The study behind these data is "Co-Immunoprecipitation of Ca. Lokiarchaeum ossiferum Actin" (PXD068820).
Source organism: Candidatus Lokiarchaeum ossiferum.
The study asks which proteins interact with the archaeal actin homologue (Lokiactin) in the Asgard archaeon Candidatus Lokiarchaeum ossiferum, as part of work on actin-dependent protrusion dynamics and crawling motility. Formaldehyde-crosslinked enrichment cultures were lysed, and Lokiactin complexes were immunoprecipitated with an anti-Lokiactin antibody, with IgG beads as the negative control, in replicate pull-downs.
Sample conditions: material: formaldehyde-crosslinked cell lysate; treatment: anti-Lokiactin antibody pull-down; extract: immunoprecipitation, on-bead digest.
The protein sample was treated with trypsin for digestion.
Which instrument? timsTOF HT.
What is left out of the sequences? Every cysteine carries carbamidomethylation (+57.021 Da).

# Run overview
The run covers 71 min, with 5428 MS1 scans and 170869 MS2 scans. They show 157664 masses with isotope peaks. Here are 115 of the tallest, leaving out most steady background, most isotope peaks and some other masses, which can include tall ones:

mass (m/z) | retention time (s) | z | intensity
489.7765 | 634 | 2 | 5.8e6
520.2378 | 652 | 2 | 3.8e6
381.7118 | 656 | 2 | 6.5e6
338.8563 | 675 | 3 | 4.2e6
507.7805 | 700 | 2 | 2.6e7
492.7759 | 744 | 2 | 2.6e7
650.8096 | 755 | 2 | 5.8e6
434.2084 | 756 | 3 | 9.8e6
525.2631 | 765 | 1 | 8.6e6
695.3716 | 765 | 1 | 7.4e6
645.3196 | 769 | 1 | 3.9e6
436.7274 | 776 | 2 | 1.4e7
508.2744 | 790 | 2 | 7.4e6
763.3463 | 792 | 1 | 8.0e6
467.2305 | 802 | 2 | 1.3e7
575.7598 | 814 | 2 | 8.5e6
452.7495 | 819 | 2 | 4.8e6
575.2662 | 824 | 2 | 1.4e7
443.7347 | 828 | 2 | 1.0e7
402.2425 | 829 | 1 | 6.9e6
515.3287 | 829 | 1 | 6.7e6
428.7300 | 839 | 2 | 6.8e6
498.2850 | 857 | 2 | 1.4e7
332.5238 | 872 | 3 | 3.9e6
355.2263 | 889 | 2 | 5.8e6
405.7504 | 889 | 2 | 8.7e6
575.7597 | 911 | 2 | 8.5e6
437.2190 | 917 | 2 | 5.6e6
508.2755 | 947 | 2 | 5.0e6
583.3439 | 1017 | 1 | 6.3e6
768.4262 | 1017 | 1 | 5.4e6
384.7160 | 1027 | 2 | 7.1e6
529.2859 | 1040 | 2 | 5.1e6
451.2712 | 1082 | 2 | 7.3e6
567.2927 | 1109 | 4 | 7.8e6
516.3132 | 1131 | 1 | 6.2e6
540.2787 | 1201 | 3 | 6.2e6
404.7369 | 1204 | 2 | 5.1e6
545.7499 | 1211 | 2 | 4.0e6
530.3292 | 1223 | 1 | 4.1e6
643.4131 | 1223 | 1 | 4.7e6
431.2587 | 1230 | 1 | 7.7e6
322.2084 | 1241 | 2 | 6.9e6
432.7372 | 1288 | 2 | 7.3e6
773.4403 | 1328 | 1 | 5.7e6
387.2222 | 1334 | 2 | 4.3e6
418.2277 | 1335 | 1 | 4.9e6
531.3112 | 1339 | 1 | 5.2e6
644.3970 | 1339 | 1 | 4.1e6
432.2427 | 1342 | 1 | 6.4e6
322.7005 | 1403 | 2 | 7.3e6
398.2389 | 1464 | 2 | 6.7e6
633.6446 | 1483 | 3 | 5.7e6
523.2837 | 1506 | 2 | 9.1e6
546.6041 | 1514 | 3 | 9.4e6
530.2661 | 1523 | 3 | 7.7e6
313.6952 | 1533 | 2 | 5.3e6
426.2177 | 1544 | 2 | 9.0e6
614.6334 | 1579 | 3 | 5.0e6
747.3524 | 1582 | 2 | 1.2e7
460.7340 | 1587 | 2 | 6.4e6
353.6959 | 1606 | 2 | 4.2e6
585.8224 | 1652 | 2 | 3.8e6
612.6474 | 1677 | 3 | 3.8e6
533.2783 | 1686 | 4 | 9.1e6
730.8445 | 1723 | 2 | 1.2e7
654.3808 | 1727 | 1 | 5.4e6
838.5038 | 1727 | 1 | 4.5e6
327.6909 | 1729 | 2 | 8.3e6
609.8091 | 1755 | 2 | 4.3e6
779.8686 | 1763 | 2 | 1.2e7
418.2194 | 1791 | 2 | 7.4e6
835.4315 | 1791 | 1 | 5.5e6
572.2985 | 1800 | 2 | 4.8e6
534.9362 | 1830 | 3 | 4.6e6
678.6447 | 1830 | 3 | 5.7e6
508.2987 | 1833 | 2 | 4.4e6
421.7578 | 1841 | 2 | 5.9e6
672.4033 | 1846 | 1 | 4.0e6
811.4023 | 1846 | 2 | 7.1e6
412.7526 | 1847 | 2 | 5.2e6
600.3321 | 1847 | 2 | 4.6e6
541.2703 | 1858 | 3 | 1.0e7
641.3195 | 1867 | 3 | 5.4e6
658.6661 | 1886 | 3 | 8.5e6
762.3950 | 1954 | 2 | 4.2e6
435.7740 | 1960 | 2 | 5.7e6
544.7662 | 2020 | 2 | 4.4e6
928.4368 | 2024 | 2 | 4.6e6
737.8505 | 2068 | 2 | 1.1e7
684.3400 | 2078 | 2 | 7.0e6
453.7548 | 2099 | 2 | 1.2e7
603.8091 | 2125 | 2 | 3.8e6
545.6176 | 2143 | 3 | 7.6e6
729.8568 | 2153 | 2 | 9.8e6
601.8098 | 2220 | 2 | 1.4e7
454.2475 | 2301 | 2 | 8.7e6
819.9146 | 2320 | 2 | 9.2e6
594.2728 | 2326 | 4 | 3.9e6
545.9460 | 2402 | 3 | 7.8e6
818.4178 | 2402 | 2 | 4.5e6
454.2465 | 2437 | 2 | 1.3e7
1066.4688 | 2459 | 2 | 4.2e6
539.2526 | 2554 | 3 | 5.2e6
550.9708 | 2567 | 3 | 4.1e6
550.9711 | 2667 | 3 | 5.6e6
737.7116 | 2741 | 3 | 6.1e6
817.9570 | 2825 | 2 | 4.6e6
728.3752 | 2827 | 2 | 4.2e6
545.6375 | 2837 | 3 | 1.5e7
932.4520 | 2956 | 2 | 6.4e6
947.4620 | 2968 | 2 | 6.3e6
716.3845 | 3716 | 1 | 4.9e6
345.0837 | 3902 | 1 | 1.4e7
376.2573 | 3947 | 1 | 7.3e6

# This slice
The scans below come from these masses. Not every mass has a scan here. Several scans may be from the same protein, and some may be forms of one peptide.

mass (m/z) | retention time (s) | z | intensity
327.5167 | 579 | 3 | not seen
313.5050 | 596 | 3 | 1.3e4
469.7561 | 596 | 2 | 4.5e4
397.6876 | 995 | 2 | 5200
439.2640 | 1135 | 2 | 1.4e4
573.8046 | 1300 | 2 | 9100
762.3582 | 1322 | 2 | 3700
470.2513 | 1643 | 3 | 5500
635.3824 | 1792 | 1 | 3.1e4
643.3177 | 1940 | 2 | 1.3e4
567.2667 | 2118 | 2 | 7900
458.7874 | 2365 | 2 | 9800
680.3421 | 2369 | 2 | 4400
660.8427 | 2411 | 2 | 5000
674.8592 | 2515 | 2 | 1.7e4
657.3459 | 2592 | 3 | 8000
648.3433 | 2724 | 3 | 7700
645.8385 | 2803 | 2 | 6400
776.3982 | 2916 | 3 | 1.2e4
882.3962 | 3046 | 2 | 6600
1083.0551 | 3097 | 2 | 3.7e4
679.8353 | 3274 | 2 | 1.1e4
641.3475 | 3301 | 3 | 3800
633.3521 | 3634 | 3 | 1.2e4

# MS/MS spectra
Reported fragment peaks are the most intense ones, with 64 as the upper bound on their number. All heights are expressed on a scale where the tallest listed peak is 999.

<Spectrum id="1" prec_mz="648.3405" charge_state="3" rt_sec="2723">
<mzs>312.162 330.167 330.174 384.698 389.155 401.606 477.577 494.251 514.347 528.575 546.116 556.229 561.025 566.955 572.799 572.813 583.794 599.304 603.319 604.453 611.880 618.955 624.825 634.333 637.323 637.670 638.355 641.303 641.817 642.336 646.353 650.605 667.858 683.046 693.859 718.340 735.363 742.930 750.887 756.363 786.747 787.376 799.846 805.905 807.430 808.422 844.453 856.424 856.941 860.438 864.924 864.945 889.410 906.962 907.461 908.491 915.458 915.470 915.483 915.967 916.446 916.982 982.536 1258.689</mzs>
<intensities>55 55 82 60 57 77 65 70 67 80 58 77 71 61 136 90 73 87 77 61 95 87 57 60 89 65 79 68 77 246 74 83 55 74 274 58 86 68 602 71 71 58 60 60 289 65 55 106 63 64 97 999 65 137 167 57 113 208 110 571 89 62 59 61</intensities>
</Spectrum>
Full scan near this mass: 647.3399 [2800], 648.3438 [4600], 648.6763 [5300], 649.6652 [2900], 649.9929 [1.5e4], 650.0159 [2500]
Candidates, best first: {"LTDLNELADAERLNVEK": "90%"}
From: Uncharacterized protein (NEF87_004387, A0ABY6HZ00)
Peak annotations: 330.17 [b3+] | 572.80 [y10++] | 642.34 [precursor-H2O+++] | 693.86 [y12++] | 750.89 [y13++] | 807.43 [y14++] | 856.42 [y15-NH3++] | 864.95 [y15++] | 906.96 [y16-NH3++] | 907.46 [y16-NH3++ isotope] | 915.47 [y16++]

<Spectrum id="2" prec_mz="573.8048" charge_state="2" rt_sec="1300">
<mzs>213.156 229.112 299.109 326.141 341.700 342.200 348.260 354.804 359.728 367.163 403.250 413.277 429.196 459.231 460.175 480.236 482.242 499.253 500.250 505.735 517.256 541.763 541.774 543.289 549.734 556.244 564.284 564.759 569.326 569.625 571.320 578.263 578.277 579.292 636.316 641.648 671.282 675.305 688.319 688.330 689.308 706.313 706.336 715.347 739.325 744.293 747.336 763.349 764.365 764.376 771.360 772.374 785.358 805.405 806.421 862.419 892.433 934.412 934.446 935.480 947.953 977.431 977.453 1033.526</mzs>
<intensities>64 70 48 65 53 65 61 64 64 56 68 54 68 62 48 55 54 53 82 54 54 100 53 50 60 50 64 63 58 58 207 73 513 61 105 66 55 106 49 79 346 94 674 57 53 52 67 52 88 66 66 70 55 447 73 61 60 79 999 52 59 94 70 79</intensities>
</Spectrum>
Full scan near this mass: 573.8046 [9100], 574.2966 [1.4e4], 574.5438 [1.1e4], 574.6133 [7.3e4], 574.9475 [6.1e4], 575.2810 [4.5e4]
Candidates, best first: {"LVEVQGTSEGK": "99%"}
From: Exosome complex component Rrp41 (NEF87_001456, A0ABY6HP20)
Peak annotations: 213.16 [b2+] | 342.20 [b3+] | 517.26 [y10++] | 569.33 [b5+] | 578.28 [y6+] | 688.33 [y7-H2O+] | 689.31 [y7-NH3+] | 706.34 [y7+] | 805.41 [y8+] | 934.45 [y9+] | 1033.53 [y10+]

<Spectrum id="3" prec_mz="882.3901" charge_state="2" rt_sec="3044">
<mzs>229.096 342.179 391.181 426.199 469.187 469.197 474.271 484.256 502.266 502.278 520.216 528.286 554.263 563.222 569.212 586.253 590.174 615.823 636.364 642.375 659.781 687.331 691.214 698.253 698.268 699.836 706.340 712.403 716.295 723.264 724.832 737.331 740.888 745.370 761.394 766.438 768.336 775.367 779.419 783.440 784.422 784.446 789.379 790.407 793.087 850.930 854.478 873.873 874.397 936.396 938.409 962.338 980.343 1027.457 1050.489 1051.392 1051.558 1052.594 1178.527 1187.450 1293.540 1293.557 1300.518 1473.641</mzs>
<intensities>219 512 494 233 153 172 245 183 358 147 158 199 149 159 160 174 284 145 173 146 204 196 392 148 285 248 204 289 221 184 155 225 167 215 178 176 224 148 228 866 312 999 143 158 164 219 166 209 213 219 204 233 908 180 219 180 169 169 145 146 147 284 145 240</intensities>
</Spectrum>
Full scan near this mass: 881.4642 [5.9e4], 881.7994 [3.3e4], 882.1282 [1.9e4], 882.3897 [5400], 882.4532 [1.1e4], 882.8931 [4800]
Candidates, best first: {"NNLEDELDDELMADK": "99%"}
From: DNA-directed RNA polymerase RBP11-like dimerisation domain-containing protein (NEF87_001956, A0ABY6HQ79)
Peak annotations: 229.10 [b2+] | 342.18 [b3+] | 569.21 [b5-NH3+] | 586.25 [b5+] | 698.27 [b6-NH3+] | 706.34 [y6+] | 768.34 [y13++] | 873.87 [precursor-NH3++] | 936.40 [y8+] | 1178.53 [y10+] | 1187.45 [b10+] | 1293.56 [y11+]

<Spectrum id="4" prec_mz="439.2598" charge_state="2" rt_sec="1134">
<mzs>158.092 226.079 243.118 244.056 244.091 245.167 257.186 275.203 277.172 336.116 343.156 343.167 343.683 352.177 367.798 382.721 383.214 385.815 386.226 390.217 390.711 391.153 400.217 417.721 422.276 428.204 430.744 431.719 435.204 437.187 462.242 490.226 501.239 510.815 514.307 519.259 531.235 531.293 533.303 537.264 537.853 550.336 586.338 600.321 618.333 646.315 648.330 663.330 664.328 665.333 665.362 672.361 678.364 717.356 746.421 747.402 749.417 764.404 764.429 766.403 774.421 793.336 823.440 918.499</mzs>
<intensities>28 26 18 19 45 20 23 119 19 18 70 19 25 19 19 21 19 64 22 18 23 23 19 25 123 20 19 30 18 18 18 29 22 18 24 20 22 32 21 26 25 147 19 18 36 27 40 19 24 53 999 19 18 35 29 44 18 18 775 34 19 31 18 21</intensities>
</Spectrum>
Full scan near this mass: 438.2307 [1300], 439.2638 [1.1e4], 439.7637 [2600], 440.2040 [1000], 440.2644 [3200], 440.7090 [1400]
Candidates, best first: {"IVDQFKK": "99%"}
From: Large ribosomal subunit protein uL18 (rpl18, A0ABY6HXU5)
Peak annotations: 244.09 [internal-DQ] | 382.72 [y6++] | 422.28 [y3+] | 430.74 [precursor-NH3++] | 490.23 [internal-VDQF] | 519.26 [internal-DQFK] | 533.30 [y4-NH3+] | 550.34 [y4+] | 648.33 [y5-NH3+] | 665.36 [y5+] | 746.42 [y6-H2O+] | 747.40 [y6-NH3+] | 764.43 [y6+]

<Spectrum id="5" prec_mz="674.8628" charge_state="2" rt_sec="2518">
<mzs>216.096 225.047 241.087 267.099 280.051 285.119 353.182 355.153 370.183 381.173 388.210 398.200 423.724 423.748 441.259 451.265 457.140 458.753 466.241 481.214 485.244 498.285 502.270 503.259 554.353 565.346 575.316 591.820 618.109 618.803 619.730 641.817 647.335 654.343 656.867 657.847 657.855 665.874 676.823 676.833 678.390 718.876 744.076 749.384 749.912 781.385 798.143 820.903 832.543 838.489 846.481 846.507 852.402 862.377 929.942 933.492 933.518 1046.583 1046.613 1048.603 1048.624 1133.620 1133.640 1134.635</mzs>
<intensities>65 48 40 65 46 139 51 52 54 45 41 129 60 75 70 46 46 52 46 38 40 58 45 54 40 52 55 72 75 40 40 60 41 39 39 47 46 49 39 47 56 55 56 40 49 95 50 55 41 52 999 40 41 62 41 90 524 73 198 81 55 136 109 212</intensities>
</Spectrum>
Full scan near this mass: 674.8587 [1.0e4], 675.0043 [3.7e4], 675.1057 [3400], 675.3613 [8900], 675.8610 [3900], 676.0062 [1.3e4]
Candidates, best first: {"NTSLSPANIYIR": "99%"}
From: DNA-directed RNA polymerase RBP11-like dimerisation domain-containing protein (NEF87_001956, A0ABY6HQ79)
Peak annotations: 216.10 [b2+] | 285.12 [b3-H2O+] | 398.20 [b4-H2O+] | 423.75 [y7++] | 451.27 [y3+] | 458.75 [y8-NH3++] | 485.24 [b5-H2O+] | 678.39 [y5+] | 846.48 [y7+] | 933.52 [y8+] | 1046.61 [y9+] | 1133.64 [y10+]

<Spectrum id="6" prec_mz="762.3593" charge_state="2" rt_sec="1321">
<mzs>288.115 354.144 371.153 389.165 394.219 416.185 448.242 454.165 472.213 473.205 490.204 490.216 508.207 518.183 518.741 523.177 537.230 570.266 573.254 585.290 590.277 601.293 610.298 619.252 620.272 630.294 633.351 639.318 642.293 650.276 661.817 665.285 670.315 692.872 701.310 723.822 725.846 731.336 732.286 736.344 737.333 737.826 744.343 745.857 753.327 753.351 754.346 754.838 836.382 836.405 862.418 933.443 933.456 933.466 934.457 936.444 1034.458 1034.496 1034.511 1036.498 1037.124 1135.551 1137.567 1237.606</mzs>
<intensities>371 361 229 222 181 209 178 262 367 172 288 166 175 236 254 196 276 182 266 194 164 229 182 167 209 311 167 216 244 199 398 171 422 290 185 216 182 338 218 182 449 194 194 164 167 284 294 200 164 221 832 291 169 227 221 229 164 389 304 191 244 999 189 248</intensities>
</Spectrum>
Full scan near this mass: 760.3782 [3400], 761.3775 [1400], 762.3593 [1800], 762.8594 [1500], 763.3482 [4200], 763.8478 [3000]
Candidates, best first: {"GETTTTAVDAETAEK": "40%", "anything else": "60%"}
Peak annotations: 371.15 [b4-H2O+] | 389.17 [b4+] | 448.24 [y4+] | 490.22 [b5+] | 573.25 [b6-H2O+] | 753.35 [precursor-H2O++] | 862.42 [y8+] | 933.46 [y9+] | 1034.50 [y10+] | 1135.55 [y11+]

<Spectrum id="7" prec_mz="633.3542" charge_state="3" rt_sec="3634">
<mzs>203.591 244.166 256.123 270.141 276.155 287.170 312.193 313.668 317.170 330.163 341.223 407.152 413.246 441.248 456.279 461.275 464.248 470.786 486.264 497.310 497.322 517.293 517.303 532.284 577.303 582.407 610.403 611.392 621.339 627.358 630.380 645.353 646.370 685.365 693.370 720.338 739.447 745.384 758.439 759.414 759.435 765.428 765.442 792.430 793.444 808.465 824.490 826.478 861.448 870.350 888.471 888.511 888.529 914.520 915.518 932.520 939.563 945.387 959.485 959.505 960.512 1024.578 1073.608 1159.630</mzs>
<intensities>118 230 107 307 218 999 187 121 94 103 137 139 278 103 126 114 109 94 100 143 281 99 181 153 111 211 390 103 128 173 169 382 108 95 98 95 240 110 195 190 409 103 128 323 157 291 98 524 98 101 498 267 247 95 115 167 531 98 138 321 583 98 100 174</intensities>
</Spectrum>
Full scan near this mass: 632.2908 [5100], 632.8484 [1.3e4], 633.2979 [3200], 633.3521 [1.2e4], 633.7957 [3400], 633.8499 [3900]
Candidates, best first: {"RNILIESLAEELQIEK": "99%"}
From: Uncharacterized protein (NEF87_004387, A0ABY6HZ00)
Peak annotations: 276.16 [y2+] | 330.16 [internal-IES] | 461.28 [b8-H2O++] | 497.32 [b4+] | 517.30 [y4+] | 582.41 [a5+] | 610.40 [b5+] | 627.36 [precursor-H2O+++] | 630.38 [y5+] | 739.45 [b6+] | 759.44 [y6+] | 808.47 [b7-H2O+] | 826.48 [b7+] | 888.47 [y7+] | 939.56 [b8+] | 959.51 [y8+] | 1159.63 [y10+]

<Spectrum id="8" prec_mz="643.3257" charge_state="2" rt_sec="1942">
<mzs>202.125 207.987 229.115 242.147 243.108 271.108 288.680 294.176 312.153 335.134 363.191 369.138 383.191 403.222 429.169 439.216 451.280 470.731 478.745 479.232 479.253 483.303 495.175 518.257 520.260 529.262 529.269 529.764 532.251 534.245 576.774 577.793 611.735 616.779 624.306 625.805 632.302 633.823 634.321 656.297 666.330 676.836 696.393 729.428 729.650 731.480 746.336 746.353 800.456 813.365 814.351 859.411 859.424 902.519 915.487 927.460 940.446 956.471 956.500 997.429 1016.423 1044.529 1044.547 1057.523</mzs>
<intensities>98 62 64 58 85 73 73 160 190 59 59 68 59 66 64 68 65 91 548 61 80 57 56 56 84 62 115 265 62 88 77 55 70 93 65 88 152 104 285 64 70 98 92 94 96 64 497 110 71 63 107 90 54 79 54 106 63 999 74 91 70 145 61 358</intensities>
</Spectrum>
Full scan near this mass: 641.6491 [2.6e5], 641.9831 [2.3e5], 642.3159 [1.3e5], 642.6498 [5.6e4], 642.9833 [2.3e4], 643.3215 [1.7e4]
Candidates, best first: {"EVTPLNNDLDR": "99%"}
From: Uncharacterized protein (NEF87_004387, A0ABY6HZ00)
Peak annotations: 229.12 [b2+] | 312.15 [b3-H2O+] | 403.22 [y3+] | 478.75 [y8++] | 518.26 [y4+] | 520.26 [y9-H2O++] | 529.27 [y9++] | 632.30 [y5+] | 634.32 [precursor-H2O++] | 746.34 [y6+] | 859.42 [y7+] | 956.47 [y8+] | 1057.52 [y9+]

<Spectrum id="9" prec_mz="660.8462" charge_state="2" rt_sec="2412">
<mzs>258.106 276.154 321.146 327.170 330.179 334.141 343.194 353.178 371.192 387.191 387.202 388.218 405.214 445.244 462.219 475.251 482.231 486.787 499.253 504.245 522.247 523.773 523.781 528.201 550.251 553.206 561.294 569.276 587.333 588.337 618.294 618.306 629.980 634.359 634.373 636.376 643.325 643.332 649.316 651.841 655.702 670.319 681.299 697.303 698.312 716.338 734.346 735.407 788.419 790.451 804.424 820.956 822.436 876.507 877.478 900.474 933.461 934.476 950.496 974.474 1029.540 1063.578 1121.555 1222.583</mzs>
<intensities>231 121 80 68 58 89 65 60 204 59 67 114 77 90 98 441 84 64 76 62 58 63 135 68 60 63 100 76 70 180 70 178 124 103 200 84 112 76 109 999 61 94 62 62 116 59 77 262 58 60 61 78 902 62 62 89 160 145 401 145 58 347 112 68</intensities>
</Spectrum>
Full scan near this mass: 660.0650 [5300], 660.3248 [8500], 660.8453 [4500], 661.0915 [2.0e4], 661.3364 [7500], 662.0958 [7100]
Candidates, best first: {"QELQSFLAQEK": "99%"}
From: Uncharacterized protein (NEF87_004387, A0ABY6HZ00)
Peak annotations: 258.11 [b2+] | 276.15 [y2+] | 343.19 [a3+] | 353.18 [b3-H2O+] | 371.19 [b3+] | 387.19 [y3-NH3+] | 475.25 [y4+] | 482.23 [b4-NH3+] | 499.25 [b4+] | 523.78 [y9-NH3++] | 588.34 [y5+] | 651.84 [precursor-H2O++] | 716.34 [b6-NH3+] | 735.41 [y6+] | 804.42 [y7-H2O+] | 822.44 [y7+] | 933.46 [y8-NH3+] | 950.50 [y8+] | 1063.58 [y9+]

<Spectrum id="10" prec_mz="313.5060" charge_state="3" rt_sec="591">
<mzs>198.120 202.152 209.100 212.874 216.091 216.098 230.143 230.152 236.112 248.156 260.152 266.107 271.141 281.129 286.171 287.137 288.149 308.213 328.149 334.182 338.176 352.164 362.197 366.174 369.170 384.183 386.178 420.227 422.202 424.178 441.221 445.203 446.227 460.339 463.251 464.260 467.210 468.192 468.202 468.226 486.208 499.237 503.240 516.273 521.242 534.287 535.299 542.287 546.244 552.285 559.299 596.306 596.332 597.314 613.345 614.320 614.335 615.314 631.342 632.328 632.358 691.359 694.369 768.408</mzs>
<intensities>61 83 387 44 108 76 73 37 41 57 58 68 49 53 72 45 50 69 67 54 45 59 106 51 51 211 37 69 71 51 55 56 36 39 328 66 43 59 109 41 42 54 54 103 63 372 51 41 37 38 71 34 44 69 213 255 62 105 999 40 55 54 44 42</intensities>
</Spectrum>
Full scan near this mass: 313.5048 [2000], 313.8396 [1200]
Candidates, best first: {"VAHPATNTK": "99%"}
Peak annotations: 216.10 [internal-TN] | 230.15 [y2-H2O+] | 248.16 [y2+] | 287.14 [internal-ATN] | 362.20 [y3+] | 420.23 [y8++] | 446.23 [y4-NH3+] | 463.25 [y4+] | 516.27 [y5-H2O+] | 534.29 [y5+] | 559.30 [b6-H2O+] | 614.32 [y6-NH3+] | 631.34 [y6+] | 691.36 [b7+] | 768.41 [y7+]

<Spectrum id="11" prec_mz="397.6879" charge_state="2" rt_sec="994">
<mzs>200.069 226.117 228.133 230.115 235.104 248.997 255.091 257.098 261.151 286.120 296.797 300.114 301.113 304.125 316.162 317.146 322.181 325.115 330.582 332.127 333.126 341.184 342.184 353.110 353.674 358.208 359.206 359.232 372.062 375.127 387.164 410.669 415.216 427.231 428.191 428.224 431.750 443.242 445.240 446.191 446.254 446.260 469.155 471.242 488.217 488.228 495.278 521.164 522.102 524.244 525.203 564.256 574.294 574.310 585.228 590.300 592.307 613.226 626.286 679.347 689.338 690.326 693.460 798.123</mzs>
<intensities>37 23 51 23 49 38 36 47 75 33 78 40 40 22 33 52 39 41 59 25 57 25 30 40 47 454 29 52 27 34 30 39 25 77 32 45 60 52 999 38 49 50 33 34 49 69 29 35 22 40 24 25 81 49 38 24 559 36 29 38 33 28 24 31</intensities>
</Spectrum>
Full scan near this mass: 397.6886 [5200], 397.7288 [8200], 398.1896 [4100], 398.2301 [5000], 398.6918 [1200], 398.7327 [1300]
Candidates, best first: {"DSFSPNK": "99%"}
From: Gelsolin-like domain-containing protein (NEF87_000666, A0ABY6HLJ2)
Peak annotations: 261.15 [y2+] | 332.13 [b3-H2O+] | 341.18 [y3-NH3+] | 358.21 [y3+] | 427.23 [y4-H2O+] | 445.24 [y4+] | 574.29 [y5-H2O+] | 592.31 [y5+] | 679.35 [y6+]

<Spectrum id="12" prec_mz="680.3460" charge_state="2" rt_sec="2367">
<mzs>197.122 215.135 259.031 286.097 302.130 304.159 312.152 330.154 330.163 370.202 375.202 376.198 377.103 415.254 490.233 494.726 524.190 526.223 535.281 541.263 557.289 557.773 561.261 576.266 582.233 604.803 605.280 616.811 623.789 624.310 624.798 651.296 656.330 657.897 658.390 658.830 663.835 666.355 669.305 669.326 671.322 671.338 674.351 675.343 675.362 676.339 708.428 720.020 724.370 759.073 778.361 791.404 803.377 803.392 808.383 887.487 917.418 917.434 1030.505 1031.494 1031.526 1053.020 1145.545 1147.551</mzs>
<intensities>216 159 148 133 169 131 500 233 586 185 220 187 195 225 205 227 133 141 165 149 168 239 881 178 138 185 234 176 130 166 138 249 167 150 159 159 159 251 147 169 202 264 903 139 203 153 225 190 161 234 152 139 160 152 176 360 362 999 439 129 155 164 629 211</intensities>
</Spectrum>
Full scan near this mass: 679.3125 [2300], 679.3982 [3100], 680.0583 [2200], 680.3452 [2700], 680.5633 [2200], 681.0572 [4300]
Candidates, best first: {"LTDLNELADAER": "99%"}
From: Uncharacterized protein (NEF87_004387, A0ABY6HZ00)
Peak annotations: 215.14 [b2+] | 304.16 [y2+] | 312.15 [b3-H2O+] | 330.16 [b3+] | 375.20 [y3+] | 490.23 [y4+] | 557.29 [b5+] | 561.26 [y5+] | 623.79 [y11++] | 656.33 [y6-H2O+] | 669.31 [b6-NH3+] | 671.34 [precursor-H2O++] | 674.35 [y6+] | 803.39 [y7+] | 917.43 [y8+] | 1030.51 [y9+] | 1145.55 [y10+]

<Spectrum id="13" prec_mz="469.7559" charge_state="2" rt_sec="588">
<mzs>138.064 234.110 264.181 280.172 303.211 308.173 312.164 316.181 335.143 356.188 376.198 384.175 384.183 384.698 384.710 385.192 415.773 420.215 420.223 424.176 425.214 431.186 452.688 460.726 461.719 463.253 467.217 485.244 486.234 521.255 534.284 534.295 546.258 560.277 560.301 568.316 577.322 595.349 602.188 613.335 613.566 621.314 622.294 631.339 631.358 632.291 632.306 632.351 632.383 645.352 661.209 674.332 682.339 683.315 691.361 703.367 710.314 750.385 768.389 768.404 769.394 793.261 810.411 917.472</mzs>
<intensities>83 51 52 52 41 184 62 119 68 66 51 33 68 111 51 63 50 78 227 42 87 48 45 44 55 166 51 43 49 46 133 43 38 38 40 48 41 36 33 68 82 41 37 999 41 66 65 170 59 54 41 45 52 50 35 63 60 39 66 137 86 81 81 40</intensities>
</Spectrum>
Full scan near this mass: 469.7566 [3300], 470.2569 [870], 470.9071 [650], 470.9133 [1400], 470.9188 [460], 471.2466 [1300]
Same neutral mass as scan 10, at another charge and at about the same time. Shared peaks include that scan's b7+, y4+, y5+, y6+, y7+ and y8++.
Candidates, best first: {"VAHPATNTK": "99%"}
Peak annotations: 280.17 [a3+] | 308.17 [b3+] | 384.70 [y7++] | 420.22 [y8++] | 463.25 [y4+] | 534.28 [y5+] | 613.34 [y6-H2O+] | 631.34 [y6+] | 674.33 [b7-NH3+] | 691.36 [b7+] | 750.39 [y7-H2O+] | 768.40 [y7+]

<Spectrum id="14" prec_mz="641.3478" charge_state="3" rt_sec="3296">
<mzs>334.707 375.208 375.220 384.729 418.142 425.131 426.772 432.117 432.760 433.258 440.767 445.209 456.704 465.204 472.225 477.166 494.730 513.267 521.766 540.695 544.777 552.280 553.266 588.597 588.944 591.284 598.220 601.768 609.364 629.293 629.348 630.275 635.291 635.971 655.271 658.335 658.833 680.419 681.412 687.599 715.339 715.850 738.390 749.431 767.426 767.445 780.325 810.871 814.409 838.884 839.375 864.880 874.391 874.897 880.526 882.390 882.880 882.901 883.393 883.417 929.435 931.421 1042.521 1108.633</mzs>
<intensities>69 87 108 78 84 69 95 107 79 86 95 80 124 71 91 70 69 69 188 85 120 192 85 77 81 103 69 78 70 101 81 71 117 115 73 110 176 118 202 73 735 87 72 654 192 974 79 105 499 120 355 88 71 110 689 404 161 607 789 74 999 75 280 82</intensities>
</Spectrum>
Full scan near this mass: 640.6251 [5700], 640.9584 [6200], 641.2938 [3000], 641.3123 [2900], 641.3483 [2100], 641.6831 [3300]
Candidates, best first: {"IREPIASIIDVYNQYK": "99%"}
From: Bifunctional NAD(P)H-hydrate repair enzyme (nnrE, A0ABY6HX01)
Peak annotations: 375.22 [b7-H2O++] | 440.77 [b8++] | 456.70 [y7-NH3++] | 521.77 [y8++] | 552.28 [y4+] | 609.36 [b5+] | 680.42 [b6+] | 715.34 [y5+] | 749.43 [b7-H2O+] | 767.45 [b7+] | 814.41 [y6+] | 880.53 [b8+] | 929.44 [y7+] | 1042.52 [y8+] | 1108.63 [b10+]

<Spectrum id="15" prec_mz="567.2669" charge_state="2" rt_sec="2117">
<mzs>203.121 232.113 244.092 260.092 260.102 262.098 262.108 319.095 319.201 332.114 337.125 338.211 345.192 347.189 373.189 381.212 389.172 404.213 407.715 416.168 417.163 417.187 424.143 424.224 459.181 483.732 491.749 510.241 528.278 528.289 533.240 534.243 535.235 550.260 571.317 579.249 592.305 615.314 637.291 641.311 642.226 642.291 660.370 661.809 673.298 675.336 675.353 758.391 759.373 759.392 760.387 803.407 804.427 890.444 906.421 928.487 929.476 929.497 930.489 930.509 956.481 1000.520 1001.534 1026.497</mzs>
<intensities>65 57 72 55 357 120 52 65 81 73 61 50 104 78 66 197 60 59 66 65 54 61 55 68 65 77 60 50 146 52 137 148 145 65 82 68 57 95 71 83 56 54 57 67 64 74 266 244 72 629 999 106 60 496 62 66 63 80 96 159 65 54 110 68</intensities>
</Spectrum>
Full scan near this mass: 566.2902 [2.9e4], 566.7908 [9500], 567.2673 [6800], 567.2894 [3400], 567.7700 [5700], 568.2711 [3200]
Candidates, best first: {"DQSQFFYAK": "99%"}
From: Uncharacterized protein (NEF87_004387, A0ABY6HZ00)
Peak annotations: 244.09 [b2+] | 381.21 [y3+] | 459.18 [b4+] | 528.28 [y4+] | 675.35 [y5+] | 803.41 [y6+] | 890.44 [y7+]

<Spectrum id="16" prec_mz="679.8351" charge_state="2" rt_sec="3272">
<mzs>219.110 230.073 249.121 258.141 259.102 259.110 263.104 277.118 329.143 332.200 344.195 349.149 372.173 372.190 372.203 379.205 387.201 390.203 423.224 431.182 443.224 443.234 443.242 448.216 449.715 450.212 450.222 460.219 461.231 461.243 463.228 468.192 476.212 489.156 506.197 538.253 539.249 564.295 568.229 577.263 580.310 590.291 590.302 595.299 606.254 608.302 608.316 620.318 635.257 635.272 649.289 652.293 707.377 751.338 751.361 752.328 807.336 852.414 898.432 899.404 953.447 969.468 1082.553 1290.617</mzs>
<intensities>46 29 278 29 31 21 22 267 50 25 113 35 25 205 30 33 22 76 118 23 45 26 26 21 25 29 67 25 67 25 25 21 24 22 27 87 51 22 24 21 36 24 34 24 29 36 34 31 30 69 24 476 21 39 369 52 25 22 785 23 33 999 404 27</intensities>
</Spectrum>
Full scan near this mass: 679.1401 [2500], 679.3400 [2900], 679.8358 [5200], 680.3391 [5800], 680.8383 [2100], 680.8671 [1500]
Candidates, best first: {"EFIAFVNDFEK": "99%"}
From: Uncharacterized protein (NEF87_004387, A0ABY6HZ00)
Peak annotations: 249.12 [a2+] | 259.11 [b2-H2O+] | 263.10 [internal-DF] | 277.12 [b2+] | 329.14 [internal-VND] | 332.20 [internal-FIA] | 372.19 [b3-H2O+] | 390.20 [b3+] | 423.22 [y3+] | 443.22 [b4-H2O+] | 449.72 [y7++] | 461.24 [b4+] | 476.21 [internal-FVND] | 538.25 [y4+] | 580.31 [a5+] | 590.30 [b5-H2O+] | 608.30 [b5+] | 635.27 [y5-NH3+] | 652.29 [y5+] | 707.38 [b6+] | 751.36 [y6+] | 898.43 [y7+] | 969.47 [y8+] | 1082.55 [y9+]

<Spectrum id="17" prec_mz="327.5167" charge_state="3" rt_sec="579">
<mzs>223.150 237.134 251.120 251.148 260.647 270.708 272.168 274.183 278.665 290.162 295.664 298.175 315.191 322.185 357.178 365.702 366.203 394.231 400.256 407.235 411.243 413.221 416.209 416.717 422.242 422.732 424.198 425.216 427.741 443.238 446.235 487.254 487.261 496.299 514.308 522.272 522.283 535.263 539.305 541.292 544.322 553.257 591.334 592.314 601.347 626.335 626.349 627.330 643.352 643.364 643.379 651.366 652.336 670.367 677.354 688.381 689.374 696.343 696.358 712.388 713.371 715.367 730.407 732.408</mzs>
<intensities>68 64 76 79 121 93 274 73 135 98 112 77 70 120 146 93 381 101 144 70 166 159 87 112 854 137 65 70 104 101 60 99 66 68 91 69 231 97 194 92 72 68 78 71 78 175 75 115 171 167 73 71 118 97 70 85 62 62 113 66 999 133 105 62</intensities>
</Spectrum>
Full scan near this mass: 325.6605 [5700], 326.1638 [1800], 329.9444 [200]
Candidates, best first: {"HISSQRPR": "99%"}
From: Uncharacterized protein (NEF87_004387, A0ABY6HZ00)
Peak annotations: 251.15 [b2+] | 272.17 [y2+] | 278.67 [y4++] | 322.19 [y5++] | 365.70 [y6++] | 411.24 [y3-NH3+] | 422.24 [y7++] | 425.22 [b4+] | 535.26 [b5-H2O+] | 539.31 [y4-NH3+] | 626.34 [y5-NH3+] | 643.36 [y5+] | 712.39 [y6-H2O+] | 713.37 [y6-NH3+] | 730.41 [y6+]

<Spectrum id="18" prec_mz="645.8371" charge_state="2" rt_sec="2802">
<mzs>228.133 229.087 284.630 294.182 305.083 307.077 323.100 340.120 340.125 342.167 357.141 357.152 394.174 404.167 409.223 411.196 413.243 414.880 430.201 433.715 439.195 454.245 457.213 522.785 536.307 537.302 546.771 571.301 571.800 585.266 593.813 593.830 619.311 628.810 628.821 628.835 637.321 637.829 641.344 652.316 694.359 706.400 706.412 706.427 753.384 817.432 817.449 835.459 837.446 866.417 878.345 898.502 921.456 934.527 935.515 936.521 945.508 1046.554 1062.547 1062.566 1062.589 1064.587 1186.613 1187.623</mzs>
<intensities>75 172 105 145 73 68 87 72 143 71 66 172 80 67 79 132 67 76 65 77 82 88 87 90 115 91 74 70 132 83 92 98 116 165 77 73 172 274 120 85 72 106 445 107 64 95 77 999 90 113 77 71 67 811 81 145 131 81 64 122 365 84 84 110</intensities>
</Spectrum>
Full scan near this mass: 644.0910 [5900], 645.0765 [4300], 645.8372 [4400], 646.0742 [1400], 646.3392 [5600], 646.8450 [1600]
Candidates, best first: {"NNQVEGLELFK": "99%"}
From: Gelsolin-like domain-containing protein (NEF87_000666, A0ABY6HLJ2)
Peak annotations: 228.13 [internal-QV] | 294.18 [y2+] | 340.13 [b3-NH3+] | 357.15 [b3+] | 409.22 [y7-H2O++] | 413.24 [internal-GLEL] | 439.20 [b4-NH3+] | 522.79 [y9-H2O++] | 536.31 [y4+] | 585.27 [b5+] | 637.32 [precursor-NH3++] | 706.41 [y6+] | 817.45 [y7-H2O+] | 835.46 [y7+] | 934.53 [y8+] | 1062.59 [y9+]

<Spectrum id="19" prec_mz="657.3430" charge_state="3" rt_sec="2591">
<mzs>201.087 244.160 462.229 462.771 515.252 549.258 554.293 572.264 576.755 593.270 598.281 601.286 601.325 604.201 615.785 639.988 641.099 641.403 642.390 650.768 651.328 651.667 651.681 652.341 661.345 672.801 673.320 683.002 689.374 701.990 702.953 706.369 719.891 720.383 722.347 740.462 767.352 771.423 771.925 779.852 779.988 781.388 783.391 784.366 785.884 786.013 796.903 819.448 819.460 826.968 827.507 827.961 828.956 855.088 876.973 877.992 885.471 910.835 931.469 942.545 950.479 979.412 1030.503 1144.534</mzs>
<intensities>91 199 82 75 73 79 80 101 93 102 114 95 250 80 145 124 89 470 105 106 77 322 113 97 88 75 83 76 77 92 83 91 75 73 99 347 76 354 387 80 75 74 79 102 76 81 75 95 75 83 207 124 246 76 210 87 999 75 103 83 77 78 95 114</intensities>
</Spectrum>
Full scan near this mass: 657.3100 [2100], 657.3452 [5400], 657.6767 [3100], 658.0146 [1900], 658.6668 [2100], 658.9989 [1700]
Candidates, best first: {"AEDISRLDENSVNLGIPK": "90%"}
From: Bifunctional NAD(P)H-hydrate repair enzyme (nnrE, A0ABY6HX01)
Peak annotations: 201.09 [b2+] | 515.25 [b9++] | 572.26 [b10++] | 615.79 [b11++] | 641.40 [y6+] | 651.33 [precursor-H2O+++] | 651.67 [precursor-NH3+++] | 722.35 [b13++] | 740.46 [y7+] | 771.42 [y14++] | 771.93 [y14++ isotope] | 819.45 [y15-NH3++] | 827.51 [y8+] | 827.96 [y15++] | 876.97 [y16-NH3++] | 885.47 [y16++]

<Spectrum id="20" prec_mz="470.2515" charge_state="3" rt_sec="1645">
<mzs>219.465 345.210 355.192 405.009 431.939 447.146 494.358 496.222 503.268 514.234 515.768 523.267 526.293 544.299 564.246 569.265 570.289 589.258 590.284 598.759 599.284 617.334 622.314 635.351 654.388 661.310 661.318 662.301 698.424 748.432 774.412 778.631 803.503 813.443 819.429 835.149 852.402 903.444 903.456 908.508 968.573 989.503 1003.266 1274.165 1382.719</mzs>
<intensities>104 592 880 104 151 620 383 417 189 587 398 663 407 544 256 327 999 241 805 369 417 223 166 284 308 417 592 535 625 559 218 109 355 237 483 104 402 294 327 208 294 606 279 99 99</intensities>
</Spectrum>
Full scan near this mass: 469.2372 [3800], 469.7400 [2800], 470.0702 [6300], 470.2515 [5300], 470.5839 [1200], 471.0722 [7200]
Candidates, best first: {"IVGHVELNSDPTK": "90%"}
From: Phosphoribosylformylglycinamidine cyclo-ligase (NEF87_003997, A0ABY6HXX3)
Peak annotations: 345.21 [y3+] | 570.29 [y10++] | 590.28 [y11-NH3++] | 617.33 [b6-H2O+] | 635.35 [b6+] | 661.32 [y6+] | 748.43 [b7+] | 774.41 [y7+] | 903.44 [y8+]

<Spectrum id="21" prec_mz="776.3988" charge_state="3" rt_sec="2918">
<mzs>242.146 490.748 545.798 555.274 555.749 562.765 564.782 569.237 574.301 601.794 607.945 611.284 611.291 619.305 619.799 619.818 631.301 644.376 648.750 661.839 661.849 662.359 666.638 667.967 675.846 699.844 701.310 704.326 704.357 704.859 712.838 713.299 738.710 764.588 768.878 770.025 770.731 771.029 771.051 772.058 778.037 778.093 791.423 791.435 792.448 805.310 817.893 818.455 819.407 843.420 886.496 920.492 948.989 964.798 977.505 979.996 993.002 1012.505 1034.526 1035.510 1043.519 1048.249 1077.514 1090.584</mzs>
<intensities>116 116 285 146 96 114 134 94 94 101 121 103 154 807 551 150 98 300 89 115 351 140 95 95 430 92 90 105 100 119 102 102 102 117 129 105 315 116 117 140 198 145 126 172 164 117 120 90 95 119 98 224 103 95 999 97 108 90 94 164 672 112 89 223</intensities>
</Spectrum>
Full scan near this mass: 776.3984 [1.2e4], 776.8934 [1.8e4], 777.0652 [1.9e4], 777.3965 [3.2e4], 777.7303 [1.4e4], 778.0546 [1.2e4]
Candidates, best first: {"IQQVLHTCEQIGEFNLIER": "99%"}
From: Uncharacterized protein (NEF87_004387, A0ABY6HZ00)
Peak annotations: 242.15 [b2+] | 490.75 [b8++] | 545.80 [y9++] | 555.27 [b9++] | 619.31 [b10++] | 644.38 [y5+] | 675.85 [b11++] | 704.36 [b12++] | 704.86 [b12++ isotope] | 768.88 [b13++] | 770.73 [precursor-NH3+++] | 791.44 [y6+] | 920.49 [y7+] | 977.51 [y8+] | 1012.51 [b17++] | 1034.53 [y17-H2O++] | 1043.52 [y17++] | 1090.58 [y9+]

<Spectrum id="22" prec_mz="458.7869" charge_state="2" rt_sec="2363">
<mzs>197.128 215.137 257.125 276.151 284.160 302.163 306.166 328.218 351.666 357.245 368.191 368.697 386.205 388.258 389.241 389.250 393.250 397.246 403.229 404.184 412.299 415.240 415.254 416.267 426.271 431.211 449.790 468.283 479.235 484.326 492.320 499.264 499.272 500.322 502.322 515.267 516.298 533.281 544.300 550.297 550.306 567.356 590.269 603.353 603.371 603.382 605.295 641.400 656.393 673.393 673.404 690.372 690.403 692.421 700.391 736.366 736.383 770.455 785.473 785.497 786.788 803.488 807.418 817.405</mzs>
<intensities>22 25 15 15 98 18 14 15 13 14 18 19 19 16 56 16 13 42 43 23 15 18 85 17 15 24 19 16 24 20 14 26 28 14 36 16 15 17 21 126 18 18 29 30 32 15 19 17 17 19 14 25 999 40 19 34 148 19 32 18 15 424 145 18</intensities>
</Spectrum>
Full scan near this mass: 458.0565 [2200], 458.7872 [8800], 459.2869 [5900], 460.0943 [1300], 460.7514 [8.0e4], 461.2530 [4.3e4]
Candidates, best first: {"ILSTLLEK": "98%"}
From: Uncharacterized protein (NEF87_004387, A0ABY6HZ00)
Peak annotations: 197.13 [internal-TL-H2O] | 215.14 [internal-TL] | 276.15 [y2+] | 389.24 [y3+] | 397.25 [b4-H2O+] | 415.25 [b4+] | 449.79 [precursor-H2O++] | 502.32 [y4+] | 603.37 [y5+] | 690.40 [y6+] | 770.46 [b7+] | 785.47 [y7-H2O+] | 803.49 [y7+]

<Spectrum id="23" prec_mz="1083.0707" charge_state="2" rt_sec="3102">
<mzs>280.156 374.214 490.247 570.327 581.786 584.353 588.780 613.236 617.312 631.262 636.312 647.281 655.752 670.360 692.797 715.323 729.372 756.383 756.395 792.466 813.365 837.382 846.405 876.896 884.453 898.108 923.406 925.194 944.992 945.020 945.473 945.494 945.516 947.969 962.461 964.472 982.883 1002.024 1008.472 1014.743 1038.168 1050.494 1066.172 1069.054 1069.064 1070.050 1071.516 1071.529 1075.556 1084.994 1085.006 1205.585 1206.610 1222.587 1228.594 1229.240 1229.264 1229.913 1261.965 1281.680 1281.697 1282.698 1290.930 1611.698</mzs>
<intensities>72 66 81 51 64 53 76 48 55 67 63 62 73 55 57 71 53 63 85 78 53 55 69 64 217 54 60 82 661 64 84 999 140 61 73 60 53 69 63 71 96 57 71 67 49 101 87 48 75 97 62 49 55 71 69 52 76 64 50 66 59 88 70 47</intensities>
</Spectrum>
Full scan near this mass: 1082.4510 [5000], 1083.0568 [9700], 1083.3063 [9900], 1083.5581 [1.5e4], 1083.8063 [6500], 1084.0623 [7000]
Candidates, best first: {"YIPPVADGAPPAATVLGDGIDR": "90%"}
From: FAD-binding PCMH-type domain-containing protein (NEF87_004856, A0ABY6I174)
Peak annotations: 374.21 [b3+] | 570.33 [b5+] | 756.40 [b7+] | 884.45 [b9+] | 944.99 [y20++] | 945.49 [y9+] | 1281.68 [y13+]

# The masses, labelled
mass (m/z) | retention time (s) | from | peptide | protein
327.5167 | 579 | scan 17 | HISSQRPR | Uncharacterized protein (A0ABY6HZ00)
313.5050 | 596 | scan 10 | VAHPATNTK | -
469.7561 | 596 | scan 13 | VAHPATNTK | -
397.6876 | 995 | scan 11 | DSFSPNK | Gelsolin-like domain-containing protein (A0ABY6HLJ2)
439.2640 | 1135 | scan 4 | IVDQFKK | rpl18
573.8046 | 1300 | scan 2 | LVEVQGTSEGK | Exosome complex component Rrp41 (A0ABY6HP20)
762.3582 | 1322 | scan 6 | GETTTTAVDAETAEK (only a guess) | -
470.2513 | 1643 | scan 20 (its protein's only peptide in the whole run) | IVGHVELNSDPTK | Phosphoribosylformylglycinamidine cyclo-ligase (A0ABY6HXX3) (rests on one peptide)
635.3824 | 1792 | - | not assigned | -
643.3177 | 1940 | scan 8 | EVTPLNNDLDR | Uncharacterized protein (A0ABY6HZ00)
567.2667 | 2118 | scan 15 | DQSQFFYAK | Uncharacterized protein (A0ABY6HZ00)
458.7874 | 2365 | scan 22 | ILSTLLEK | Uncharacterized protein (A0ABY6HZ00)
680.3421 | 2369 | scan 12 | LTDLNELADAER | Uncharacterized protein (A0ABY6HZ00)
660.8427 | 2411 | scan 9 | QELQSFLAQEK | Uncharacterized protein (A0ABY6HZ00)
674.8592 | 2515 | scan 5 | NTSLSPANIYIR | DNA-directed RNA polymerase RBP11-like dimerisation domain-containing protein (A0ABY6HQ79)
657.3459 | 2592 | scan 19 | AEDISRLDENSVNLGIPK | nnrE
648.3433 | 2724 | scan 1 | LTDLNELADAERLNVEK | Uncharacterized protein (A0ABY6HZ00)
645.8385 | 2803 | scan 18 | NNQVEGLELFK | Gelsolin-like domain-containing protein (A0ABY6HLJ2)
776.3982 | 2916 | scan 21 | IQQVLHTCEQIGEFNLIER | Uncharacterized protein (A0ABY6HZ00)
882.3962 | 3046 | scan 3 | NNLEDELDDELMADK | DNA-directed RNA polymerase RBP11-like dimerisation domain-containing protein (A0ABY6HQ79)
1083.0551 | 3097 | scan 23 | YIPPVADGAPPAATVLGDGIDR | FAD-binding PCMH-type domain-containing protein (A0ABY6I174)
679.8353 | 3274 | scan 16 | EFIAFVNDFEK | Uncharacterized protein (A0ABY6HZ00)
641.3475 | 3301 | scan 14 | IREPIASIIDVYNQYK | nnrE
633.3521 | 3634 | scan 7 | RNILIESLAEELQIEK | Uncharacterized protein (A0ABY6HZ00)

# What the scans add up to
- Scans 1, 7, 8, 9, 12, 15, 16, 17, 21 and 22: 10 peptides of Uncharacterized protein (NEF87_004387, A0ABY6HZ00). These scans cover residues 246-262, 295-305, 470-488, 517-525, 543-558, 597-607, 723-730, 765-775 and 829-836 of its 918 residues.
- Scans 3 and 5: 2 peptides of DNA-directed RNA polymerase RBP11-like dimerisation domain-containing protein (NEF87_001956, A0ABY6HQ79). These scans cover residues 4-18 and 99-110 of its 144 residues.
- Scans 11 and 18: 2 peptides of Gelsolin-like domain-containing protein (NEF87_000666, A0ABY6HLJ2). These scans cover residues 206-212 and 295-305 of its 346 residues.
- Scans 14 and 19: 2 peptides of Bifunctional NAD(P)H-hydrate repair enzyme (nnrE, A0ABY6HX01). These scans cover residues 11-28 and 149-164 of its 518 residues.